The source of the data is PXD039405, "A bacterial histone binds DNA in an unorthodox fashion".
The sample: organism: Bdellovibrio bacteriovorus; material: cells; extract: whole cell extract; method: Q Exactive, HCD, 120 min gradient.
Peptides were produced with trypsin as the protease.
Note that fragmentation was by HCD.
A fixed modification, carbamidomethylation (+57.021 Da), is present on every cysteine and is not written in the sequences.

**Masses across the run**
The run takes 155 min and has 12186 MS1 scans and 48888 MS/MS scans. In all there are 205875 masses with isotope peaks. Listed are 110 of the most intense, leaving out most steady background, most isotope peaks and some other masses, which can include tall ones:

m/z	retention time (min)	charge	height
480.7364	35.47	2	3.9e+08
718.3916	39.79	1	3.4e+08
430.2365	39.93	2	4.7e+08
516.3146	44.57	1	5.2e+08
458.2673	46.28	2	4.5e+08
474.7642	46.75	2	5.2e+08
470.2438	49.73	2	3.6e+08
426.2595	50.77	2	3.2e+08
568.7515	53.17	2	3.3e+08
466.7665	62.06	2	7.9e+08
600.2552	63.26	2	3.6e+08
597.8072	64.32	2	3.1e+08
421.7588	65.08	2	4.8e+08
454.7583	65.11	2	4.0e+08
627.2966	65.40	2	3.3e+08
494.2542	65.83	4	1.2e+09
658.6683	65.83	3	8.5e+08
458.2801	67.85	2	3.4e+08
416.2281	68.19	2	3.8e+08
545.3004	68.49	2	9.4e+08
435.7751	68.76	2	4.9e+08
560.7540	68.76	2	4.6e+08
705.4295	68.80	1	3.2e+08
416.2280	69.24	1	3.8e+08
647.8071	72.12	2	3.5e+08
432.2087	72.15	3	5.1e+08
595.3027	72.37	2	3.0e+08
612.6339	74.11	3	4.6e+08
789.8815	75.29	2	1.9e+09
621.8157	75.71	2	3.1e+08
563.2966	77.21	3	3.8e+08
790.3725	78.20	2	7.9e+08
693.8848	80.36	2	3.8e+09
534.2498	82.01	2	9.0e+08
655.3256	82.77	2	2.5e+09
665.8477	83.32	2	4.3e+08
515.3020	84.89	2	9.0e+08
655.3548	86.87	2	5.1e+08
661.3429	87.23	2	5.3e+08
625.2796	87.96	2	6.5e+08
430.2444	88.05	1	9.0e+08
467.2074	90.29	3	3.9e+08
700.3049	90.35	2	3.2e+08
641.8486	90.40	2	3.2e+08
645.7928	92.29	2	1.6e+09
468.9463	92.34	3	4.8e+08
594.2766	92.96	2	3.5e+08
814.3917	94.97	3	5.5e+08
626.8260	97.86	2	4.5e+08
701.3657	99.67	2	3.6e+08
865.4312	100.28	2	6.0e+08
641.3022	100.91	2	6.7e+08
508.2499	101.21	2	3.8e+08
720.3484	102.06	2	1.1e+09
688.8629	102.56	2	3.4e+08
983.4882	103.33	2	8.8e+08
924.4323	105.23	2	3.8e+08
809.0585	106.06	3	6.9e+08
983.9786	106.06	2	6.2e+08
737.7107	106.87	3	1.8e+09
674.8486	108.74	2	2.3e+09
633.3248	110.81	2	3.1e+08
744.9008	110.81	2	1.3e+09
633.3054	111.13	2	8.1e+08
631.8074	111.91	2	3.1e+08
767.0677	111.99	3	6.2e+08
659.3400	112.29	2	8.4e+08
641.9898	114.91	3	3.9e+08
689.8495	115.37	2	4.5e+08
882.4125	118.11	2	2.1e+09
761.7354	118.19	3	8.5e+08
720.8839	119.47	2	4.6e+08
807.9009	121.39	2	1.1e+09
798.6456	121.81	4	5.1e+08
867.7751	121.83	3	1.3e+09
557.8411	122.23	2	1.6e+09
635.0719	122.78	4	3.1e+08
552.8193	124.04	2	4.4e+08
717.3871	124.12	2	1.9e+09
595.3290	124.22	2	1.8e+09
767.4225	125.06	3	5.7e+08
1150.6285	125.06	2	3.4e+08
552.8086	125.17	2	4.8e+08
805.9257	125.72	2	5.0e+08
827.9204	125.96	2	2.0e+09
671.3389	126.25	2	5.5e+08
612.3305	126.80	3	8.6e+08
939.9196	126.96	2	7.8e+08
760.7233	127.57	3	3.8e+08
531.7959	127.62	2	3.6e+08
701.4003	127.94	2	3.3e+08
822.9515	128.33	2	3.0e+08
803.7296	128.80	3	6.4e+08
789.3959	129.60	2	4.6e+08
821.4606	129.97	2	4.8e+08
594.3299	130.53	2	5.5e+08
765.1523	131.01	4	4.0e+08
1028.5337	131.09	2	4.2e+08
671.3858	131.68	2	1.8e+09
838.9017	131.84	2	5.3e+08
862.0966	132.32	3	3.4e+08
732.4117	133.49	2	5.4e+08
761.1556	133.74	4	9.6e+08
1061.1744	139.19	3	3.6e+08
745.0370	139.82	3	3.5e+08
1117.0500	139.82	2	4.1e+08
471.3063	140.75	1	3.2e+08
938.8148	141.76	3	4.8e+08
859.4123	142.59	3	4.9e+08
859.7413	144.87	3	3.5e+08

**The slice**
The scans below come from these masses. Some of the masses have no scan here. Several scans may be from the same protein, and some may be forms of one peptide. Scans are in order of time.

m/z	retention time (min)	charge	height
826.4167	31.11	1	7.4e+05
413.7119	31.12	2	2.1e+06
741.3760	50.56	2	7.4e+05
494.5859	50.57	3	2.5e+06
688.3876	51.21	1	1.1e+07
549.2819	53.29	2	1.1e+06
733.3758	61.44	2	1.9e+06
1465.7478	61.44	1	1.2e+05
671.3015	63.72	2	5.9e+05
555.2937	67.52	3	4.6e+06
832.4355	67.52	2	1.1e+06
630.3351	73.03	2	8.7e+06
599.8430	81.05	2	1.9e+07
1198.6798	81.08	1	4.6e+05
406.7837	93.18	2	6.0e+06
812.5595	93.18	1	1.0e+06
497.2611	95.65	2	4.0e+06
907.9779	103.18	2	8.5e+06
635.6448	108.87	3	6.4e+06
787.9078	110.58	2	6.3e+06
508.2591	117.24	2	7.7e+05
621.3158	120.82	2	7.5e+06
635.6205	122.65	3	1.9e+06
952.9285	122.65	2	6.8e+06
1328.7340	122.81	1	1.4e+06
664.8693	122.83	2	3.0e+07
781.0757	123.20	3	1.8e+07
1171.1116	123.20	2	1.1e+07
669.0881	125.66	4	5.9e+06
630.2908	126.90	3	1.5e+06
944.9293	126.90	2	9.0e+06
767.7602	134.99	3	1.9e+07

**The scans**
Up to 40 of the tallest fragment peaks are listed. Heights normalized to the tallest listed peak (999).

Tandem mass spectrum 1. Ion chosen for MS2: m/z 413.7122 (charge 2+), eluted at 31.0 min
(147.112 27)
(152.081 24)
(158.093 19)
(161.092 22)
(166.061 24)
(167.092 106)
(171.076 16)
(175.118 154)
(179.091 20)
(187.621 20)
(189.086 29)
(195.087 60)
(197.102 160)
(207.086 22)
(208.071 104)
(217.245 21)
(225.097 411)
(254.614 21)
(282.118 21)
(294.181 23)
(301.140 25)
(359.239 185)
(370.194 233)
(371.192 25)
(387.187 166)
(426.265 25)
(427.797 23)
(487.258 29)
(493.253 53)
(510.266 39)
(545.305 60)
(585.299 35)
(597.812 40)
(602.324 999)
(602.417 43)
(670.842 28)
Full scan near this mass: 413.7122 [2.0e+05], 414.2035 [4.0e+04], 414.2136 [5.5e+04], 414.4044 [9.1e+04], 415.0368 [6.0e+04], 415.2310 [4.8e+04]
Shortlist:
  SHGADALR (almost certain, 99%)
Protein: Leucine--tRNA ligase (leuS, Q6MQU3)
Peak identities: 175.118 y(1), 359.239 y(3), 545.305 y(5), 602.324 y(6), 370.194 y(7)++, 225.097 b(2), 282.118 b(3), 158.093 y(1)-NH3, 585.299 y(6)-NH3, 207.086 b(2)-H2O, 197.102 a(2), 167.092 int. HG-CO, 195.087 int. HG, 371.192 int. ADAL

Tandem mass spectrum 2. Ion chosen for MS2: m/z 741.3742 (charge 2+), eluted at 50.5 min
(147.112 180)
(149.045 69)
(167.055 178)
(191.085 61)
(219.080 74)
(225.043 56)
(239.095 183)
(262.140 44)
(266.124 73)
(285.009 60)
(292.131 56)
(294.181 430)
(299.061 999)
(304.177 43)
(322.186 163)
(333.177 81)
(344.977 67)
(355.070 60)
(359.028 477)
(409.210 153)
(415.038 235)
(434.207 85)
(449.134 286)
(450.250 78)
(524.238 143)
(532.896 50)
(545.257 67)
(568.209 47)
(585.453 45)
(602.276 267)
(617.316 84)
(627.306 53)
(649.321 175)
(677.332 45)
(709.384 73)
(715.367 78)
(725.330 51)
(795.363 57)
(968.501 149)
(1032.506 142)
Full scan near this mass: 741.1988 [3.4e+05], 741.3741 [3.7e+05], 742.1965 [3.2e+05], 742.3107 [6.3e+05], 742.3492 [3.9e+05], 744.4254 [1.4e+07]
Shortlist:
  LAHQGM[Oxidation]ILGPDGEK (almost certain, 99%)
Protein: Leucine--tRNA ligase (leuS, Q6MQU3)
Peak identities: 147.112 y(1), 333.177 y(3), 545.257 y(5), 602.276 y(6), 715.367 y(7), 1032.506 y(10), 649.321 y(12)++, 322.186 b(3), 450.250 b(4), 968.501 y(10)-CH4SO, 617.316 y(12)-CH4SO++, 304.177 b(3)-H2O

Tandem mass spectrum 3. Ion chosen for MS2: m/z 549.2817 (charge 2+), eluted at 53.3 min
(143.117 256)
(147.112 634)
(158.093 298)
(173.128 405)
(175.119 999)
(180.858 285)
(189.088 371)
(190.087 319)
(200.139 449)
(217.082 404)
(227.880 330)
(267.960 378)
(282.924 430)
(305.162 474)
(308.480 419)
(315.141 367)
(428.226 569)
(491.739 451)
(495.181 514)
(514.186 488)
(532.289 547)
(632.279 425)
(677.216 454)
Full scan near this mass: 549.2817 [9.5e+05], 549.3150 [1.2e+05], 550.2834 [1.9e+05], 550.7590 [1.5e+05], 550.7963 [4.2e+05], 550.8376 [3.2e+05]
Shortlist: unassigned

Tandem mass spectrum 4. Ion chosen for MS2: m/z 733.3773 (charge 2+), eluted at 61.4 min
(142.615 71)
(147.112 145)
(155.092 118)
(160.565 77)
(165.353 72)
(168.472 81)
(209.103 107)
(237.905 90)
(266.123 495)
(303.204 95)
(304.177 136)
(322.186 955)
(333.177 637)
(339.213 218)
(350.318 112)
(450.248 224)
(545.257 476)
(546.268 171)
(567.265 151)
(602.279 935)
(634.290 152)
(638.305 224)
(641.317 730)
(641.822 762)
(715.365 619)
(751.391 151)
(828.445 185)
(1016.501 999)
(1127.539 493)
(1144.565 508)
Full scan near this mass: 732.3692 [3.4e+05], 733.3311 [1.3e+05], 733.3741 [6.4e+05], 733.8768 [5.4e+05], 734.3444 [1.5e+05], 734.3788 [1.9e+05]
Compared with scan 2, this peptide measures about 15.99 Da lighter. Recurring here: that scan's b(3), b(4), y(1), y(3), y(5), y(6) and y(7). Shifted by that mass, divided by the ion's charge: that scan's y(10) to 1016.501, y(12)++ to 641.317.
Shortlist:
  LAHQGMILGPDGEK (almost certain, 99%)
Protein: Leucine--tRNA ligase (leuS, Q6MQU3)
Peak identities: 147.112 y(1), 333.177 y(3), 545.257 y(5), 602.279 y(6), 715.365 y(7), 828.445 y(8), 1016.501 y(10), 1144.565 y(11), 641.317 y(12)++, 322.186 b(3), 450.248 b(4), 638.305 b(6), 751.391 b(7), 1127.539 y(11)-NH3, 304.177 b(3)-H2O, 209.103 int. AH, 266.123 int. HQ, 641.822 y(12)++ 13C

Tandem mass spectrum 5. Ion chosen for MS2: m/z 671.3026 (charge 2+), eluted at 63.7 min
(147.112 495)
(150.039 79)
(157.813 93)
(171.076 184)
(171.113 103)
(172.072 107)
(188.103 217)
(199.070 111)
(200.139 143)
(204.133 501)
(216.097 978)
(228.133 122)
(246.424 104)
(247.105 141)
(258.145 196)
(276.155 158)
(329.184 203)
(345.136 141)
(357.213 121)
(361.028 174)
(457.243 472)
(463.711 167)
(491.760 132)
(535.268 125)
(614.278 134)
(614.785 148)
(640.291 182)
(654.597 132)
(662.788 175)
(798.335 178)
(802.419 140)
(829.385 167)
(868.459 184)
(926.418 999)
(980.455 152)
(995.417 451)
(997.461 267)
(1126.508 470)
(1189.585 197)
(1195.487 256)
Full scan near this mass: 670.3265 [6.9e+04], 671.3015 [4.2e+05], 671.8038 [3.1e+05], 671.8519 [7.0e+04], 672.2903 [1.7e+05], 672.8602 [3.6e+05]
Shortlist:
  NTEAPFSPEAEK, carrying a sodium ion in place of a proton (+21.982 Da) at an undetermined site (highly likely, 90%)
Protein: Leucine--tRNA ligase (leuS, Q6MQU3)
Peak identities: 147.112 y(1), 276.155 y(2), 829.385 y(7), 926.418 y(8), 463.711 y(8)++, 997.461 y(9), 1126.508 y(10), 614.278 y(11)++, 216.097 b(2), 345.136 b(3), 995.417 b(9), 1195.487 b(11), 258.145 y(2)-H2O, 329.184 y(3)-H2O, 199.070 b(2)-NH3, 188.103 a(2), 662.788 p-NH3++, 614.785 y(11)++ 13C

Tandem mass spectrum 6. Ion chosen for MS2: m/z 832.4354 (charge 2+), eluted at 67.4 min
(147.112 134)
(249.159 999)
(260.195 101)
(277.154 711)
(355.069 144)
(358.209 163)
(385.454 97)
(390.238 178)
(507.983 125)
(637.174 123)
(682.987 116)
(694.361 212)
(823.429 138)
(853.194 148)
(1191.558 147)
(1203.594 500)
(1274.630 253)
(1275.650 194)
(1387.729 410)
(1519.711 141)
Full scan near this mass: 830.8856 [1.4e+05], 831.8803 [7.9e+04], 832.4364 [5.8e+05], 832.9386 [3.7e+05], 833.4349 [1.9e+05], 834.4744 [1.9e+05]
Shortlist:
  YIIAGTDRPDSNTLK (highly likely, 90%)
Protein: Putative flavoprotein (Bd1997, Q6MLL1)
Peak identities: 147.112 y(1), 260.195 y(2), 1203.594 y(11), 1274.630 y(12), 694.361 y(13)++, 277.154 b(2), 390.238 b(3), 249.159 a(2), 823.429 p-H2O++

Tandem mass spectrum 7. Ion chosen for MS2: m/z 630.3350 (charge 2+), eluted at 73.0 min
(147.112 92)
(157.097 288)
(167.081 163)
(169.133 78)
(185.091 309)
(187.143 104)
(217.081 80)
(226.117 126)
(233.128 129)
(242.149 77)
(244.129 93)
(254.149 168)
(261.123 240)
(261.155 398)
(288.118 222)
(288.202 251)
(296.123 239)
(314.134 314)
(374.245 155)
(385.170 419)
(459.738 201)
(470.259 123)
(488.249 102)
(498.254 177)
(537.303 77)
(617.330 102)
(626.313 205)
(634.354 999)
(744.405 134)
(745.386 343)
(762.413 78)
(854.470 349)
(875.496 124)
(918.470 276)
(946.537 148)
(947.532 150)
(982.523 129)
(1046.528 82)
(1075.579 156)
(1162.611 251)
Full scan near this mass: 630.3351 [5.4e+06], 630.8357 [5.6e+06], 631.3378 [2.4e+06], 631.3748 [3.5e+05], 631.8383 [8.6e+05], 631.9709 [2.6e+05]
Shortlist:
  PSEALQPYINK (more likely than not, 65%)
  PSEALQPYLNK (less likely, 30%)
Protein: Putative flavoprotein (Bd1997, Q6MLL1)
Peak identities (first sequence): 147.112 y(1), 261.155 y(2), 374.245 y(3), 537.303 y(4), 634.354 y(5), 762.413 y(6), 875.496 y(7), 946.537 y(8), 1075.579 y(9), 1162.611 y(10), 185.091 b(2), 314.134 b(3), 385.170 b(4), 498.254 b(5), 626.313 b(6), 244.129 y(2)-NH3, 617.330 y(5)-NH3, 745.386 y(6)-NH3, 167.081 b(2)-H2O, 296.123 b(3)-H2O, 157.097 a(2), 470.259 a(5), 217.081 int. SE, 226.117 int. QP, 233.128 int. PY-CO, 242.149 int. LQ, 261.123 int. PY, 288.118 int. SEA, 488.249 int. PYIN, 947.532 y(8) 13C

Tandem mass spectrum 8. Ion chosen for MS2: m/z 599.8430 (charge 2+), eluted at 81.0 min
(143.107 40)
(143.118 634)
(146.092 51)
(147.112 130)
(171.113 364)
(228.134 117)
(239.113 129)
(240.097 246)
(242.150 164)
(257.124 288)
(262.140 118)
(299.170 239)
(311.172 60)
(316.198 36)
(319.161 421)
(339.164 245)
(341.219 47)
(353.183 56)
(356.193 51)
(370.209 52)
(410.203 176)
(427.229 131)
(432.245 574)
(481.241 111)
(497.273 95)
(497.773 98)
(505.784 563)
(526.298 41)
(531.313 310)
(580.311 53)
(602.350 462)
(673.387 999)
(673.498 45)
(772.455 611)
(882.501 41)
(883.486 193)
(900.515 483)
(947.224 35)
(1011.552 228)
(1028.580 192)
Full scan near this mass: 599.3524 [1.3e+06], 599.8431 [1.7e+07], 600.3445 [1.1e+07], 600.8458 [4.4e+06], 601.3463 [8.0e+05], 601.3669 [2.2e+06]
Shortlist:
  AVQQVAAVLGDK (almost certain, 99%)
Protein: Leucine--tRNA ligase (leuS, Q6MQU3)
Peak identities: 147.112 y(1), 262.140 y(2), 319.161 y(3), 432.245 y(4), 531.313 y(5), 602.350 y(6), 673.387 y(7), 772.455 y(8), 900.515 y(9), 1028.580 y(10), 171.113 b(2), 299.170 b(3), 427.229 b(4), 526.298 b(5), 882.501 y(9)-H2O, 883.486 y(9)-NH3, 1011.552 y(10)-NH3, 505.784 y(10)-H2O++, 410.203 b(4)-NH3, 580.311 b(6)-NH3, 143.118 a(2), 228.134 int. VQ, 242.150 int. VAA, 257.124 int. QQ, 341.219 int. VAAV, 356.193 int. VQQ, 370.209 int. QVAA

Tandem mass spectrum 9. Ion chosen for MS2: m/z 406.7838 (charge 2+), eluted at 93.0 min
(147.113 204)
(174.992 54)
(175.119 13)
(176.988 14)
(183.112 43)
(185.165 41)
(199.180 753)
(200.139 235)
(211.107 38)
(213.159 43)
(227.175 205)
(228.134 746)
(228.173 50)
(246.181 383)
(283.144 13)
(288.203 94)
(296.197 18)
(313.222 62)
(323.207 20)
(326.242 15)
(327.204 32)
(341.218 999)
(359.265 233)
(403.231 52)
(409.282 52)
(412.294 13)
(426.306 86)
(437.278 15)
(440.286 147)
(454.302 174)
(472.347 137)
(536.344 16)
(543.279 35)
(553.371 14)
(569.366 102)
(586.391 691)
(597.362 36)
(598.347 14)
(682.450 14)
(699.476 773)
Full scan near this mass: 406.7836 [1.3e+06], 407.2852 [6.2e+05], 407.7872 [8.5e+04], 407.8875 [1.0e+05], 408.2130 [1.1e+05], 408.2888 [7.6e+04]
Shortlist:
  ILNLIVK (almost certain, 99%)
Protein: Leucine--tRNA ligase (leuS, Q6MQU3)
Peak identities: 147.113 y(1), 246.181 y(2), 359.265 y(3), 472.347 y(4), 586.391 y(5), 699.476 y(6), 227.175 b(2), 341.218 b(3), 454.302 b(4), 228.173 y(2)-H2O, 569.366 y(5)-NH3, 682.450 y(6)-NH3, 323.207 b(3)-H2O, 437.278 b(4)-NH3, 199.180 a(2), 313.222 a(3), 426.306 a(4), 185.165 int. IV-CO, 200.139 int. LN-CO, 213.159 int. IV, 228.134 int. LN, 326.242 int. LIV, 440.286 int. NLIV

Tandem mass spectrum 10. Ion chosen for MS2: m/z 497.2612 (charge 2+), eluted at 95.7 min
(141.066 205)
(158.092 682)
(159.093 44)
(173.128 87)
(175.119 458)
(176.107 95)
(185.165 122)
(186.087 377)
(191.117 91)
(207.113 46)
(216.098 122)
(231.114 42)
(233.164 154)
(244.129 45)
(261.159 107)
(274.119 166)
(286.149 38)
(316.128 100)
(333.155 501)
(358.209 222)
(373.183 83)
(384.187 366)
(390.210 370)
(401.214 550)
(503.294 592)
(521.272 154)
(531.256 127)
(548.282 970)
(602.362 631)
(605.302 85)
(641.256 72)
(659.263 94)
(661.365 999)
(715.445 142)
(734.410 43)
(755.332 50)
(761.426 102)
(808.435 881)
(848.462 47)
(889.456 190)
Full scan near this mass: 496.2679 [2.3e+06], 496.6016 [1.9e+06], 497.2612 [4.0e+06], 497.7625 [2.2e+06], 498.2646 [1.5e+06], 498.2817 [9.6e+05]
Shortlist:
  NAFIFPER (almost certain, 99%)
Protein: Putative flavoprotein (Bd1997, Q6MLL1)
Peak identities: 175.119 y(1), 401.214 y(3), 548.282 y(4), 661.365 y(5), 808.435 y(6), 186.087 b(2), 333.155 b(3), 286.149 y(2)-H2O, 384.187 y(3)-NH3, 531.256 y(4)-NH3, 316.128 b(3)-NH3, 158.092 a(2), 233.164 int. FI-CO, 261.159 int. FI

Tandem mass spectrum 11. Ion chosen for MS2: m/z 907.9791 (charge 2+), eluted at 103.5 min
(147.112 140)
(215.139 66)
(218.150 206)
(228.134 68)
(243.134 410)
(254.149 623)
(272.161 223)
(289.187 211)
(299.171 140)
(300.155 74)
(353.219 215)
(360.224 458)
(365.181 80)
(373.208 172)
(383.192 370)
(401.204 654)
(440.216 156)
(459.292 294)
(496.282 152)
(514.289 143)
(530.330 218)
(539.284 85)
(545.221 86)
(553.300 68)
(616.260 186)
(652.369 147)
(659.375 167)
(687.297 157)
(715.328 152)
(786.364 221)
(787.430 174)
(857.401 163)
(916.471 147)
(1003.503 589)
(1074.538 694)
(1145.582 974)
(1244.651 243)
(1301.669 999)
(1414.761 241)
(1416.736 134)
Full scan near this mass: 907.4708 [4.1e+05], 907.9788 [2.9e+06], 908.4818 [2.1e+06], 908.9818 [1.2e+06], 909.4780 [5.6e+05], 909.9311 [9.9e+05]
Shortlist:
  GTIEIGVAASEQEAVAAAK (about even, 50%)
  GTIELGVAASEQEAVAAAK (about even, 50%)
Protein: Leucine--tRNA ligase (leuS, Q6MQU3)
Peak identities (first sequence): 147.112 y(1), 218.150 y(2), 289.187 y(3), 360.224 y(4), 459.292 y(5), 530.330 y(6), 659.375 y(7), 787.430 y(8), 916.471 y(9), 1003.503 y(10), 1074.538 y(11), 1145.582 y(12), 1244.651 y(13), 1301.669 y(14), 1414.761 y(15), 272.161 b(3), 401.204 b(4), 514.289 b(5), 254.149 b(3)-H2O, 383.192 b(4)-H2O, 496.282 b(5)-H2O, 553.300 b(6)-H2O, 652.369 b(7)-H2O, 373.208 a(4), 215.139 int. TI, 228.134 int. GVA, 243.134 int. IE, 299.171 int. GVAA, 300.155 int. EIG

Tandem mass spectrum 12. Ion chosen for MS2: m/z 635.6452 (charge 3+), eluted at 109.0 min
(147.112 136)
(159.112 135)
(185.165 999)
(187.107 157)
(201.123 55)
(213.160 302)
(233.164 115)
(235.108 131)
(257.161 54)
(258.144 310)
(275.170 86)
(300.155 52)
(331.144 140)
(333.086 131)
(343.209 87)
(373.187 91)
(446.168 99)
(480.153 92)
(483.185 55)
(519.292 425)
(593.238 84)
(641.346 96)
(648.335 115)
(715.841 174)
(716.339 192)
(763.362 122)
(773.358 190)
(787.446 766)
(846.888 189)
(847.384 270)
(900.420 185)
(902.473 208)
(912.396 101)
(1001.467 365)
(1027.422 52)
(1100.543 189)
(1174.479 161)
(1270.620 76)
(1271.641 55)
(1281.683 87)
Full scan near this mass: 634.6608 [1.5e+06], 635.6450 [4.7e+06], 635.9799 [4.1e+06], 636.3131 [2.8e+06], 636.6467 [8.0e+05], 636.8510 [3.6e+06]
Shortlist:
  VLFDCGLVTHDEPFQK (almost certain, 99%)
Protein: Leucine--tRNA ligase (leuS, Q6MQU3)
Peak identities: 147.112 y(1), 275.170 y(2), 519.292 y(4), 648.335 y(5), 763.362 y(6), 900.420 y(7), 1001.467 y(8), 1100.543 y(9), 715.841 y(12)++, 773.358 y(13)++, 846.888 y(14)++, 213.160 b(2), 257.161 y(2)-H2O, 258.144 y(2)-NH3, 185.165 a(2), 201.123 int. VT, 331.144 int. CGL, 333.086 int. DCG, 373.187 int. PFQ, 446.168 int. DCGL, 480.153 int. FDCG, 483.185 int. THDE, 716.339 y(12)++ 13C, 847.384 y(14)++ 13C

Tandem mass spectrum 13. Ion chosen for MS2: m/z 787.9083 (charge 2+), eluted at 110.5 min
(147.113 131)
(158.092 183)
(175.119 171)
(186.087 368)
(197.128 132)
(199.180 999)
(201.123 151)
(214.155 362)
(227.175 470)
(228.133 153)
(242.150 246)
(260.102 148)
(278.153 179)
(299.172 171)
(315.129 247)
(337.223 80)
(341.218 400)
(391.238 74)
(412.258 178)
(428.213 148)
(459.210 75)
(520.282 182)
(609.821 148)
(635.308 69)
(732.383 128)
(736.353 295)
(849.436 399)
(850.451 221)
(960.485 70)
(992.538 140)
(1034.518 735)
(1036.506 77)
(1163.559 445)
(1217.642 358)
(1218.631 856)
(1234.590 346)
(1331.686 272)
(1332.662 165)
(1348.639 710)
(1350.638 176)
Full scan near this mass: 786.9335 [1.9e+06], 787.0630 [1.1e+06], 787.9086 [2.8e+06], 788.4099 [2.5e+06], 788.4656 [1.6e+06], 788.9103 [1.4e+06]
Shortlist:
  IINAEGQLTDELMK (almost certain, 99%)
Protein: Putative flavoprotein (Bd1997, Q6MLL1)
Peak identities: 147.113 y(1), 278.153 y(2), 391.238 y(3), 520.282 y(4), 635.308 y(5), 736.353 y(6), 849.436 y(7), 1034.518 y(9), 1163.559 y(10), 1234.590 y(11), 1348.639 y(12), 227.175 b(2), 341.218 b(3), 412.258 b(4), 199.180 a(2), 158.092 int. NA-CO, 186.087 int. NA, 214.155 int. QL-CO, 228.133 int. IN, 242.150 int. QL, 299.172 int. INA, 315.129 int. NAE, 428.213 int. INAE, 459.210 int. LTDE

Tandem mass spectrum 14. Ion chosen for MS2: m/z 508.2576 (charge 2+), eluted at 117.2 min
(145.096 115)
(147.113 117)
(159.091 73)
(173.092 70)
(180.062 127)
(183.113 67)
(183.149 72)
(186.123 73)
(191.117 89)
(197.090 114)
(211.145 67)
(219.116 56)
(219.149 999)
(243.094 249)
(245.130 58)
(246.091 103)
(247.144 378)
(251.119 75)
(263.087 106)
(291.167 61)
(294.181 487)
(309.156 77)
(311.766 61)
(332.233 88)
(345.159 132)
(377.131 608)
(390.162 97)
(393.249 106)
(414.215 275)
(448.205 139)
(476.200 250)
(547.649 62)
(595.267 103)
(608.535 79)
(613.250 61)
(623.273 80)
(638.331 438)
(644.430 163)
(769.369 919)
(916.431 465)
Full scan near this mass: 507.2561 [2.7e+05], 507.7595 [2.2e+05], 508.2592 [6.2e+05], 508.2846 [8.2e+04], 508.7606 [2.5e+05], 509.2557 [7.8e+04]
Shortlist:
  VFMMNVFK (almost certain, 99%)
Protein: Putative flavoprotein (Bd1997, Q6MLL1)
Peak identities: 147.113 y(1), 294.181 y(2), 393.249 y(3), 638.331 y(5), 769.369 y(6), 916.431 y(7), 247.144 b(2), 623.273 b(5), 219.149 a(2), 246.091 int. MN, 263.087 int. MM, 345.159 int. MNV, 377.131 int. MMN, 476.200 int. MMNV

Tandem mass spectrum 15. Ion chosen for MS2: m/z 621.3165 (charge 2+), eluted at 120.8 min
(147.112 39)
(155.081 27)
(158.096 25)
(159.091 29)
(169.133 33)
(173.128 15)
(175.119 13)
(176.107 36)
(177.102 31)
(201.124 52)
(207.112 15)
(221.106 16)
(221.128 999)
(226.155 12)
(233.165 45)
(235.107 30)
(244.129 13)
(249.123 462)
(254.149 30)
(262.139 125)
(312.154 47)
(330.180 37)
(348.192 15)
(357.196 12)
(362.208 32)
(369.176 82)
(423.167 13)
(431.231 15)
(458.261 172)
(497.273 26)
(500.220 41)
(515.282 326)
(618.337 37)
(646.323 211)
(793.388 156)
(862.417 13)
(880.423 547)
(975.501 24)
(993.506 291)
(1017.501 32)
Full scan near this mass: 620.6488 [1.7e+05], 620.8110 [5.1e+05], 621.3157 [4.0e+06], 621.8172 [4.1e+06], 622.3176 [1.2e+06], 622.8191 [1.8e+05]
Shortlist:
  TFISFMGPVDK (almost certain, 99%)
Protein: Leucine--tRNA ligase (leuS, Q6MQU3)
Peak identities: 147.112 y(1), 262.139 y(2), 458.261 y(4), 515.282 y(5), 646.323 y(6), 793.388 y(7), 880.423 y(8), 993.506 y(9), 249.123 b(2), 362.208 b(3), 244.129 y(2)-H2O, 497.273 y(5)-H2O, 862.417 y(8)-H2O, 975.501 y(9)-H2O, 431.231 b(4)-H2O, 221.128 a(2), 155.081 int. GP, 173.128 int. IS-CO, 201.124 int. IS, 207.112 int. SF-CO, 235.107 int. SF, 254.149 int. GPV, 312.154 int. PVD, 330.180 int. FIS-H2O, 348.192 int. FIS, 369.176 int. GPVD, 423.167 int. SFMG

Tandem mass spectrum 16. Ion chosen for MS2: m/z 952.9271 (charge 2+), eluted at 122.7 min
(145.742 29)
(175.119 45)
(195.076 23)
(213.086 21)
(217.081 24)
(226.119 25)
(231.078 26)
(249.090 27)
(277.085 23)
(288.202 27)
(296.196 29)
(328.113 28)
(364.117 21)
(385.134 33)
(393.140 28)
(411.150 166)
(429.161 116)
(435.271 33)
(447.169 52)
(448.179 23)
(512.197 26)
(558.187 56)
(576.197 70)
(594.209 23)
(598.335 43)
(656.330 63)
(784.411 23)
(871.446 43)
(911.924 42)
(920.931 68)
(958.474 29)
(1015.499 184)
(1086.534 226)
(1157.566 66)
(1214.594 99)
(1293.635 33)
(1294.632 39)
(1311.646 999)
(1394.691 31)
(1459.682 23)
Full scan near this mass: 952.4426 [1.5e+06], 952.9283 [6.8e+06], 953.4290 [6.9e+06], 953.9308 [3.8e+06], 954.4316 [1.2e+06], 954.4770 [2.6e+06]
Shortlist:
  ETDTM[Oxidation]PGAAGSSWYFLR (almost certain, 99%)
Protein: Leucine--tRNA ligase (leuS, Q6MQU3)
Peak identities: 175.119 y(1), 288.202 y(2), 435.271 y(3), 598.335 y(4), 784.411 y(5), 871.446 y(6), 958.474 y(7), 1015.499 y(8), 1086.534 y(9), 1157.566 y(10), 1214.594 y(11), 1311.646 y(12), 656.330 y(12)++, 447.169 b(4), 594.209 b(5), 1293.635 y(12)-H2O, 1394.691 y(13)-CH4SO, 213.086 b(2)-H2O, 328.113 b(3)-H2O, 429.161 b(4)-H2O, 576.197 b(5)-H2O, 920.931 p-CH4SO++, 217.081 int. TD, 226.119 int. PGA, 231.078 int. TM[Oxidation]-H2O, 249.090 int. TM[Oxidation], 364.117 int. DTM[Oxidation], 1294.632 y(12)-H2O 13C

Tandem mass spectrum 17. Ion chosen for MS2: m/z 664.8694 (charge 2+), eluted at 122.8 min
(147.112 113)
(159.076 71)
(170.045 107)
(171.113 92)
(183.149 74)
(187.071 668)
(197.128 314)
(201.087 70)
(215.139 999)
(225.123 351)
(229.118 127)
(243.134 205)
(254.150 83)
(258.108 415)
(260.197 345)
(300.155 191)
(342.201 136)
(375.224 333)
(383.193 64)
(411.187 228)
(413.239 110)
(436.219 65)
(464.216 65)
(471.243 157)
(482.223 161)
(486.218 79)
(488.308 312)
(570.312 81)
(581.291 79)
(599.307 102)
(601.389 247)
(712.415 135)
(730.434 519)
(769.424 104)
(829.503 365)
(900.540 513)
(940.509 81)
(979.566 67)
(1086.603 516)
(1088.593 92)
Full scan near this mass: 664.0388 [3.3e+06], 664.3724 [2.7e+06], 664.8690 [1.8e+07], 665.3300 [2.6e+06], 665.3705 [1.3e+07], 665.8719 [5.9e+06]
Shortlist:
  ELGEAVEIIDLK (almost certain, 99%)
Protein: Putative flavoprotein (Bd1997, Q6MLL1)
Peak identities: 147.112 y(1), 260.197 y(2), 375.224 y(3), 488.308 y(4), 601.389 y(5), 730.434 y(6), 829.503 y(7), 900.540 y(8), 1086.603 y(10), 243.134 b(2), 300.155 b(3), 599.307 b(6), 225.123 b(2)-H2O, 411.187 b(4)-H2O, 482.223 b(5)-H2O, 581.291 b(6)-H2O, 215.139 a(2), 159.076 int. GE-CO, 171.113 int. LG, 187.071 int. GE, 201.087 int. EA, 229.118 int. VE, 258.108 int. GEA, 342.201 int. VEI, 413.239 int. AVEI, 471.243 int. EIID

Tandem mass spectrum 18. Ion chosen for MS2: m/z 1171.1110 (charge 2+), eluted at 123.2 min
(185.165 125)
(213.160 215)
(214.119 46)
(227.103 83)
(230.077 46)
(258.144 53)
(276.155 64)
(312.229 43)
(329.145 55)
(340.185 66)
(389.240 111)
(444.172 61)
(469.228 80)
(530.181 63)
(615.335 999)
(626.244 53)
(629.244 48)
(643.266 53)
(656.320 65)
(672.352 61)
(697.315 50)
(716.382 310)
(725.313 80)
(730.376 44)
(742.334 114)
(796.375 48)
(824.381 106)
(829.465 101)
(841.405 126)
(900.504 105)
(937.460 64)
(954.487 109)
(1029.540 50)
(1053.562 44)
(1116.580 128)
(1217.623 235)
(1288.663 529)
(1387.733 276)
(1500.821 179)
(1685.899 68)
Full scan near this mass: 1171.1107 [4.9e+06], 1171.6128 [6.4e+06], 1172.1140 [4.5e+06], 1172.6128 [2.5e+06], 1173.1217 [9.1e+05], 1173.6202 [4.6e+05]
Shortlist:
  LVVNDDGQLVATSEALTPEIEK (almost certain, 99%)
Protein: Leucine--tRNA ligase (leuS, Q6MQU3)
Peak identities: 276.155 y(2), 389.240 y(3), 615.335 y(5), 716.382 y(6), 829.465 y(7), 900.504 y(8), 1029.540 y(9), 1116.580 y(10), 1217.623 y(11), 1288.663 y(12), 1387.733 y(13), 1500.821 y(14), 1685.899 y(16), 213.160 b(2), 312.229 b(3), 656.320 b(6), 841.405 b(8), 954.487 b(9), 1053.562 b(10), 258.144 y(2)-H2O, 824.381 b(8)-NH3, 937.460 b(9)-NH3, 185.165 a(2), 214.119 int. VN, 227.103 int. PE, 230.077 int. ND, 329.145 int. VND, 340.185 int. PEI, 444.172 int. VNDD, 469.228 int. PEIE

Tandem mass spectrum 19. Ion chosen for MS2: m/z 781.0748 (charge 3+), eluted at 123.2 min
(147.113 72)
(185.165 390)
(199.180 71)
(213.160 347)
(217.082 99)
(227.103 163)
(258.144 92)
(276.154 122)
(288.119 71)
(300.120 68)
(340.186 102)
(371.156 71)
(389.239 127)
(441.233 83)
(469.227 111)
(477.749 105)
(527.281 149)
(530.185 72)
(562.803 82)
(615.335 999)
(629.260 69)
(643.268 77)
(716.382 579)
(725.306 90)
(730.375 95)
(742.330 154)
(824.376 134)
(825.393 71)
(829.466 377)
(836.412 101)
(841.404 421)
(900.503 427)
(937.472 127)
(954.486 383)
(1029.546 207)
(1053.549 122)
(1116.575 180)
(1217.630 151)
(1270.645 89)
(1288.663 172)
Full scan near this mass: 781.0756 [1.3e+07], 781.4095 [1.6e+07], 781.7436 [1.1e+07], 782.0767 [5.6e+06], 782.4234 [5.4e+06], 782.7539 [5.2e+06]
The same neutral mass as scan 18, at another charge and at about the same time. Recurring here: that scan's y(5), y(6), y(7), y(8), y(9), y(10), y(11) and y(12).
Shortlist:
  LVVNDDGQLVATSEALTPEIEK (almost certain, 99%)
Protein: Leucine--tRNA ligase (leuS, Q6MQU3)
Peak identities: 147.113 y(1), 276.154 y(2), 389.239 y(3), 615.335 y(5), 716.382 y(6), 829.466 y(7), 900.503 y(8), 1029.546 y(9), 1116.575 y(10), 1217.630 y(11), 1288.663 y(12), 213.160 b(2), 841.404 b(8), 954.486 b(9), 1053.549 b(10), 258.144 y(2)-H2O, 1270.645 y(12)-H2O, 824.376 b(8)-NH3, 185.165 a(2), 217.082 int. SE, 227.103 int. PE, 288.119 int. SEA, 340.186 int. PEI, 441.233 int. LTPE, 469.227 int. PEIE

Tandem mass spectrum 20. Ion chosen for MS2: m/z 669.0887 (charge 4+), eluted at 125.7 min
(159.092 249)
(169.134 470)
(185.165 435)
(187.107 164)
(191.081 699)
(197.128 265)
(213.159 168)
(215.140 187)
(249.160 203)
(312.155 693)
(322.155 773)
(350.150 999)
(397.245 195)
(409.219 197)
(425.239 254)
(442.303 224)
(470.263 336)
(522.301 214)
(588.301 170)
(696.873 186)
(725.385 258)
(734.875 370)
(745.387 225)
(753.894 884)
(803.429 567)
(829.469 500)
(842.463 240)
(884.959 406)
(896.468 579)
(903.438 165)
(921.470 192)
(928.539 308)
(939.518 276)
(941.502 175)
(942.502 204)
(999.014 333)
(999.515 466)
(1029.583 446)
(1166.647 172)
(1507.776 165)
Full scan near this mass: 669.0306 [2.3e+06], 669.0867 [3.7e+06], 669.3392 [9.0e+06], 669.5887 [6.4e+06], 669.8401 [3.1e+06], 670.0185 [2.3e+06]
Shortlist:
  YWMPVDLYVGGPEHTVGHLLYAR (almost certain, 99%)
Protein: Leucine--tRNA ligase (leuS, Q6MQU3)
Peak identities: 409.219 y(3), 522.301 y(4), 829.469 y(7), 928.539 y(8), 1029.583 y(9), 1166.647 y(10), 696.873 y(12)++, 725.385 y(13)++, 753.894 y(14)++, 803.429 y(15)++, 884.959 y(16)++, 941.502 y(17)++, 999.014 y(18)++, 350.150 b(2), 745.387 y(14)-NH3++, 322.155 a(2), 169.134 int. PV-CO, 197.128 int. PV, 312.155 int. PVD, 425.239 int. PVDL, 588.301 int. PVDLY, 159.092 W immonium, 999.515 y(18)++ 13C

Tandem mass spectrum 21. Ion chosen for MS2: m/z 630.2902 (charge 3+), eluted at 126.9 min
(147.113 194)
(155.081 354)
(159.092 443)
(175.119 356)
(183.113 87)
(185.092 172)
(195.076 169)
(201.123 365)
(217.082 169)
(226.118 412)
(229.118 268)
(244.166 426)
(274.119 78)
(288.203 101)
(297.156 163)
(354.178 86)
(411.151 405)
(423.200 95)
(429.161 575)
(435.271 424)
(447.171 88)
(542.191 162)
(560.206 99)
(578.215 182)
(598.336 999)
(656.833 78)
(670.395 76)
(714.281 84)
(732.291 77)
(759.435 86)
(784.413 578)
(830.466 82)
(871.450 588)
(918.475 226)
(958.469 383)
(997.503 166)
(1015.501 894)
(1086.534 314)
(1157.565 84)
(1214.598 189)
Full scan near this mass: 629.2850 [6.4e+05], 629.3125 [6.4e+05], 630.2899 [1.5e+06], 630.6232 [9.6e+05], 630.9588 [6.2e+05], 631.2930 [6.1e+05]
Compared with scan 16, this peptide measures about 15.99 Da lighter. Recurring here: scan 16's y(4), y(5), y(6), y(7), y(8), y(9), y(10) and y(11). Moved by the same mass: that scan's b(5) to 578.215.
Shortlist:
  ETDTMPGAAGSSWYFLR (almost certain, 99%)
Protein: Leucine--tRNA ligase (leuS, Q6MQU3)
Peak identities: 175.119 y(1), 288.203 y(2), 435.271 y(3), 598.336 y(4), 784.413 y(5), 871.450 y(6), 958.469 y(7), 1015.501 y(8), 1086.534 y(9), 1157.565 y(10), 1214.598 y(11), 447.171 b(4), 578.215 b(5), 732.291 b(7), 997.503 y(8)-H2O, 429.161 b(4)-H2O, 560.206 b(5)-H2O, 714.281 b(7)-H2O, 155.081 int. PG, 217.082 int. TD, 226.118 int. PGA, 274.119 int. SW, 297.156 int. PGAA, 354.178 int. PGAAG, 159.092 W immonium

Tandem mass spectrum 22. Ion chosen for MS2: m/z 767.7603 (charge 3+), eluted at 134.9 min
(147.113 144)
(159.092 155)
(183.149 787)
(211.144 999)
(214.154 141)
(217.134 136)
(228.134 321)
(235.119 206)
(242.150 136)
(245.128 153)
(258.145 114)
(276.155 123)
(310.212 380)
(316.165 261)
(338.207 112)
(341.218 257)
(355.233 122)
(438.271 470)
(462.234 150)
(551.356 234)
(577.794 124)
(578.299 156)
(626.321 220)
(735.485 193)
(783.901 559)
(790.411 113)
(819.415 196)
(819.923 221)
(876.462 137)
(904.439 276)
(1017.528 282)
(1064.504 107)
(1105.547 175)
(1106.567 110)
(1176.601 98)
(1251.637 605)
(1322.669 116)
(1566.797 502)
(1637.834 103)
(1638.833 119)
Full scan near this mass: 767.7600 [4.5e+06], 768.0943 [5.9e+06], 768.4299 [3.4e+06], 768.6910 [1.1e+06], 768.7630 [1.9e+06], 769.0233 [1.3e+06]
Shortlist:
  PLVQILAPFAPHLAEELWEK (almost certain, 99%)
Protein: Leucine--tRNA ligase (leuS, Q6MQU3)
Peak identities: 147.113 y(1), 276.155 y(2), 462.234 y(3), 904.439 y(7), 1017.528 y(8), 577.794 y(9)++, 1251.637 y(10), 626.321 y(10)++, 1322.669 y(11), 1566.797 y(13), 783.901 y(13)++, 1637.834 y(14), 819.415 y(14)++, 211.144 b(2), 310.212 b(3), 438.271 b(4), 551.356 b(5), 258.145 y(2)-H2O, 183.149 a(2), 214.154 int. QI-CO, 217.134 int. PF-CO, 228.134 int. VQ, 235.119 int. PH, 242.150 int. QI, 245.128 int. PF, 316.165 int. APF, 341.218 int. LVQ, 355.233 int. QIL, 159.092 W immonium, 578.299 y(9)++ 13C, 819.923 y(14)++ 13C, 1638.833 y(14) 13C

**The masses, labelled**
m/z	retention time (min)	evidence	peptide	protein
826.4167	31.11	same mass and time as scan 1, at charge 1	SHGADALR	leuS
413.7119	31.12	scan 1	SHGADALR	leuS
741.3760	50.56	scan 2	LAHQGM[Oxidation]ILGPDGEK	leuS
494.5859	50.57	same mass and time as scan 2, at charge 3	LAHQGM[Oxidation]ILGPDGEK	leuS
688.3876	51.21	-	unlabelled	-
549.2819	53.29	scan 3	unlabelled	-
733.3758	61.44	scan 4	LAHQGMILGPDGEK	leuS
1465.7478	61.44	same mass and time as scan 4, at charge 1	LAHQGMILGPDGEK	leuS
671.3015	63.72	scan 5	NTEAPFSPEAEK and a sodium ion in place of a proton (+21.982 Da), position not fixed by the fragments	leuS
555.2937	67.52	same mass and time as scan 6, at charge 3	YIIAGTDRPDSNTLK	Putative flavoprotein (Q6MLL1)
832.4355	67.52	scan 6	YIIAGTDRPDSNTLK	Putative flavoprotein (Q6MLL1)
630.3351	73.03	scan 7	PSEALQPYINK (I or L uncertain)	Putative flavoprotein (Q6MLL1)
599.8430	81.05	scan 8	AVQQVAAVLGDK	leuS
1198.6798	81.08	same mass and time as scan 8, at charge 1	AVQQVAAVLGDK	leuS
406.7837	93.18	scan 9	ILNLIVK	leuS
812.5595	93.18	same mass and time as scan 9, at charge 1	ILNLIVK	leuS
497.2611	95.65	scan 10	NAFIFPER	Putative flavoprotein (Q6MLL1)
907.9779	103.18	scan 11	GTIEIGVAASEQEAVAAAK (I or L uncertain)	leuS
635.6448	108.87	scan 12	VLFDCGLVTHDEPFQK	leuS
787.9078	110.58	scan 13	IINAEGQLTDELMK	Putative flavoprotein (Q6MLL1)
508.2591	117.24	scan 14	VFMMNVFK	Putative flavoprotein (Q6MLL1)
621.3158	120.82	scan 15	TFISFMGPVDK	leuS
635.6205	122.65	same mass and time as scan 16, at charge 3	ETDTM[Oxidation]PGAAGSSWYFLR	leuS
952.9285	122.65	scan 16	ETDTM[Oxidation]PGAAGSSWYFLR	leuS
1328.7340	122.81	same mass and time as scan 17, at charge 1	ELGEAVEIIDLK	Putative flavoprotein (Q6MLL1)
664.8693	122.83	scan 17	ELGEAVEIIDLK	Putative flavoprotein (Q6MLL1)
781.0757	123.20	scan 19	LVVNDDGQLVATSEALTPEIEK	leuS
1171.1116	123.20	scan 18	LVVNDDGQLVATSEALTPEIEK	leuS
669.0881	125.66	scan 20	YWMPVDLYVGGPEHTVGHLLYAR	leuS
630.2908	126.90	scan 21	ETDTMPGAAGSSWYFLR	leuS
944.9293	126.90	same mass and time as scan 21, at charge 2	ETDTMPGAAGSSWYFLR	leuS
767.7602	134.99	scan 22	PLVQILAPFAPHLAEELWEK	leuS

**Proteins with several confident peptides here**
- Scans 1, 2, 4, 5, 8, 9, 11, 12, 15, 16, 18, 19, 20, 21 and 22: 12 peptides of Leucine--tRNA ligase (leuS, Q6MQU3). These scans cover residues 479-495, 501-535, 540-569, 586-604, 626-647, 692-711, 748-778 and 790-796 of its 796 residues.
- Scans 6, 7, 10, 13, 14 and 17: 6 peptides of Putative flavoprotein (Bd1997, Q6MLL1). These scans cover residues 3-17, 28-39, 54-64 and 130-159 of its 193 residues.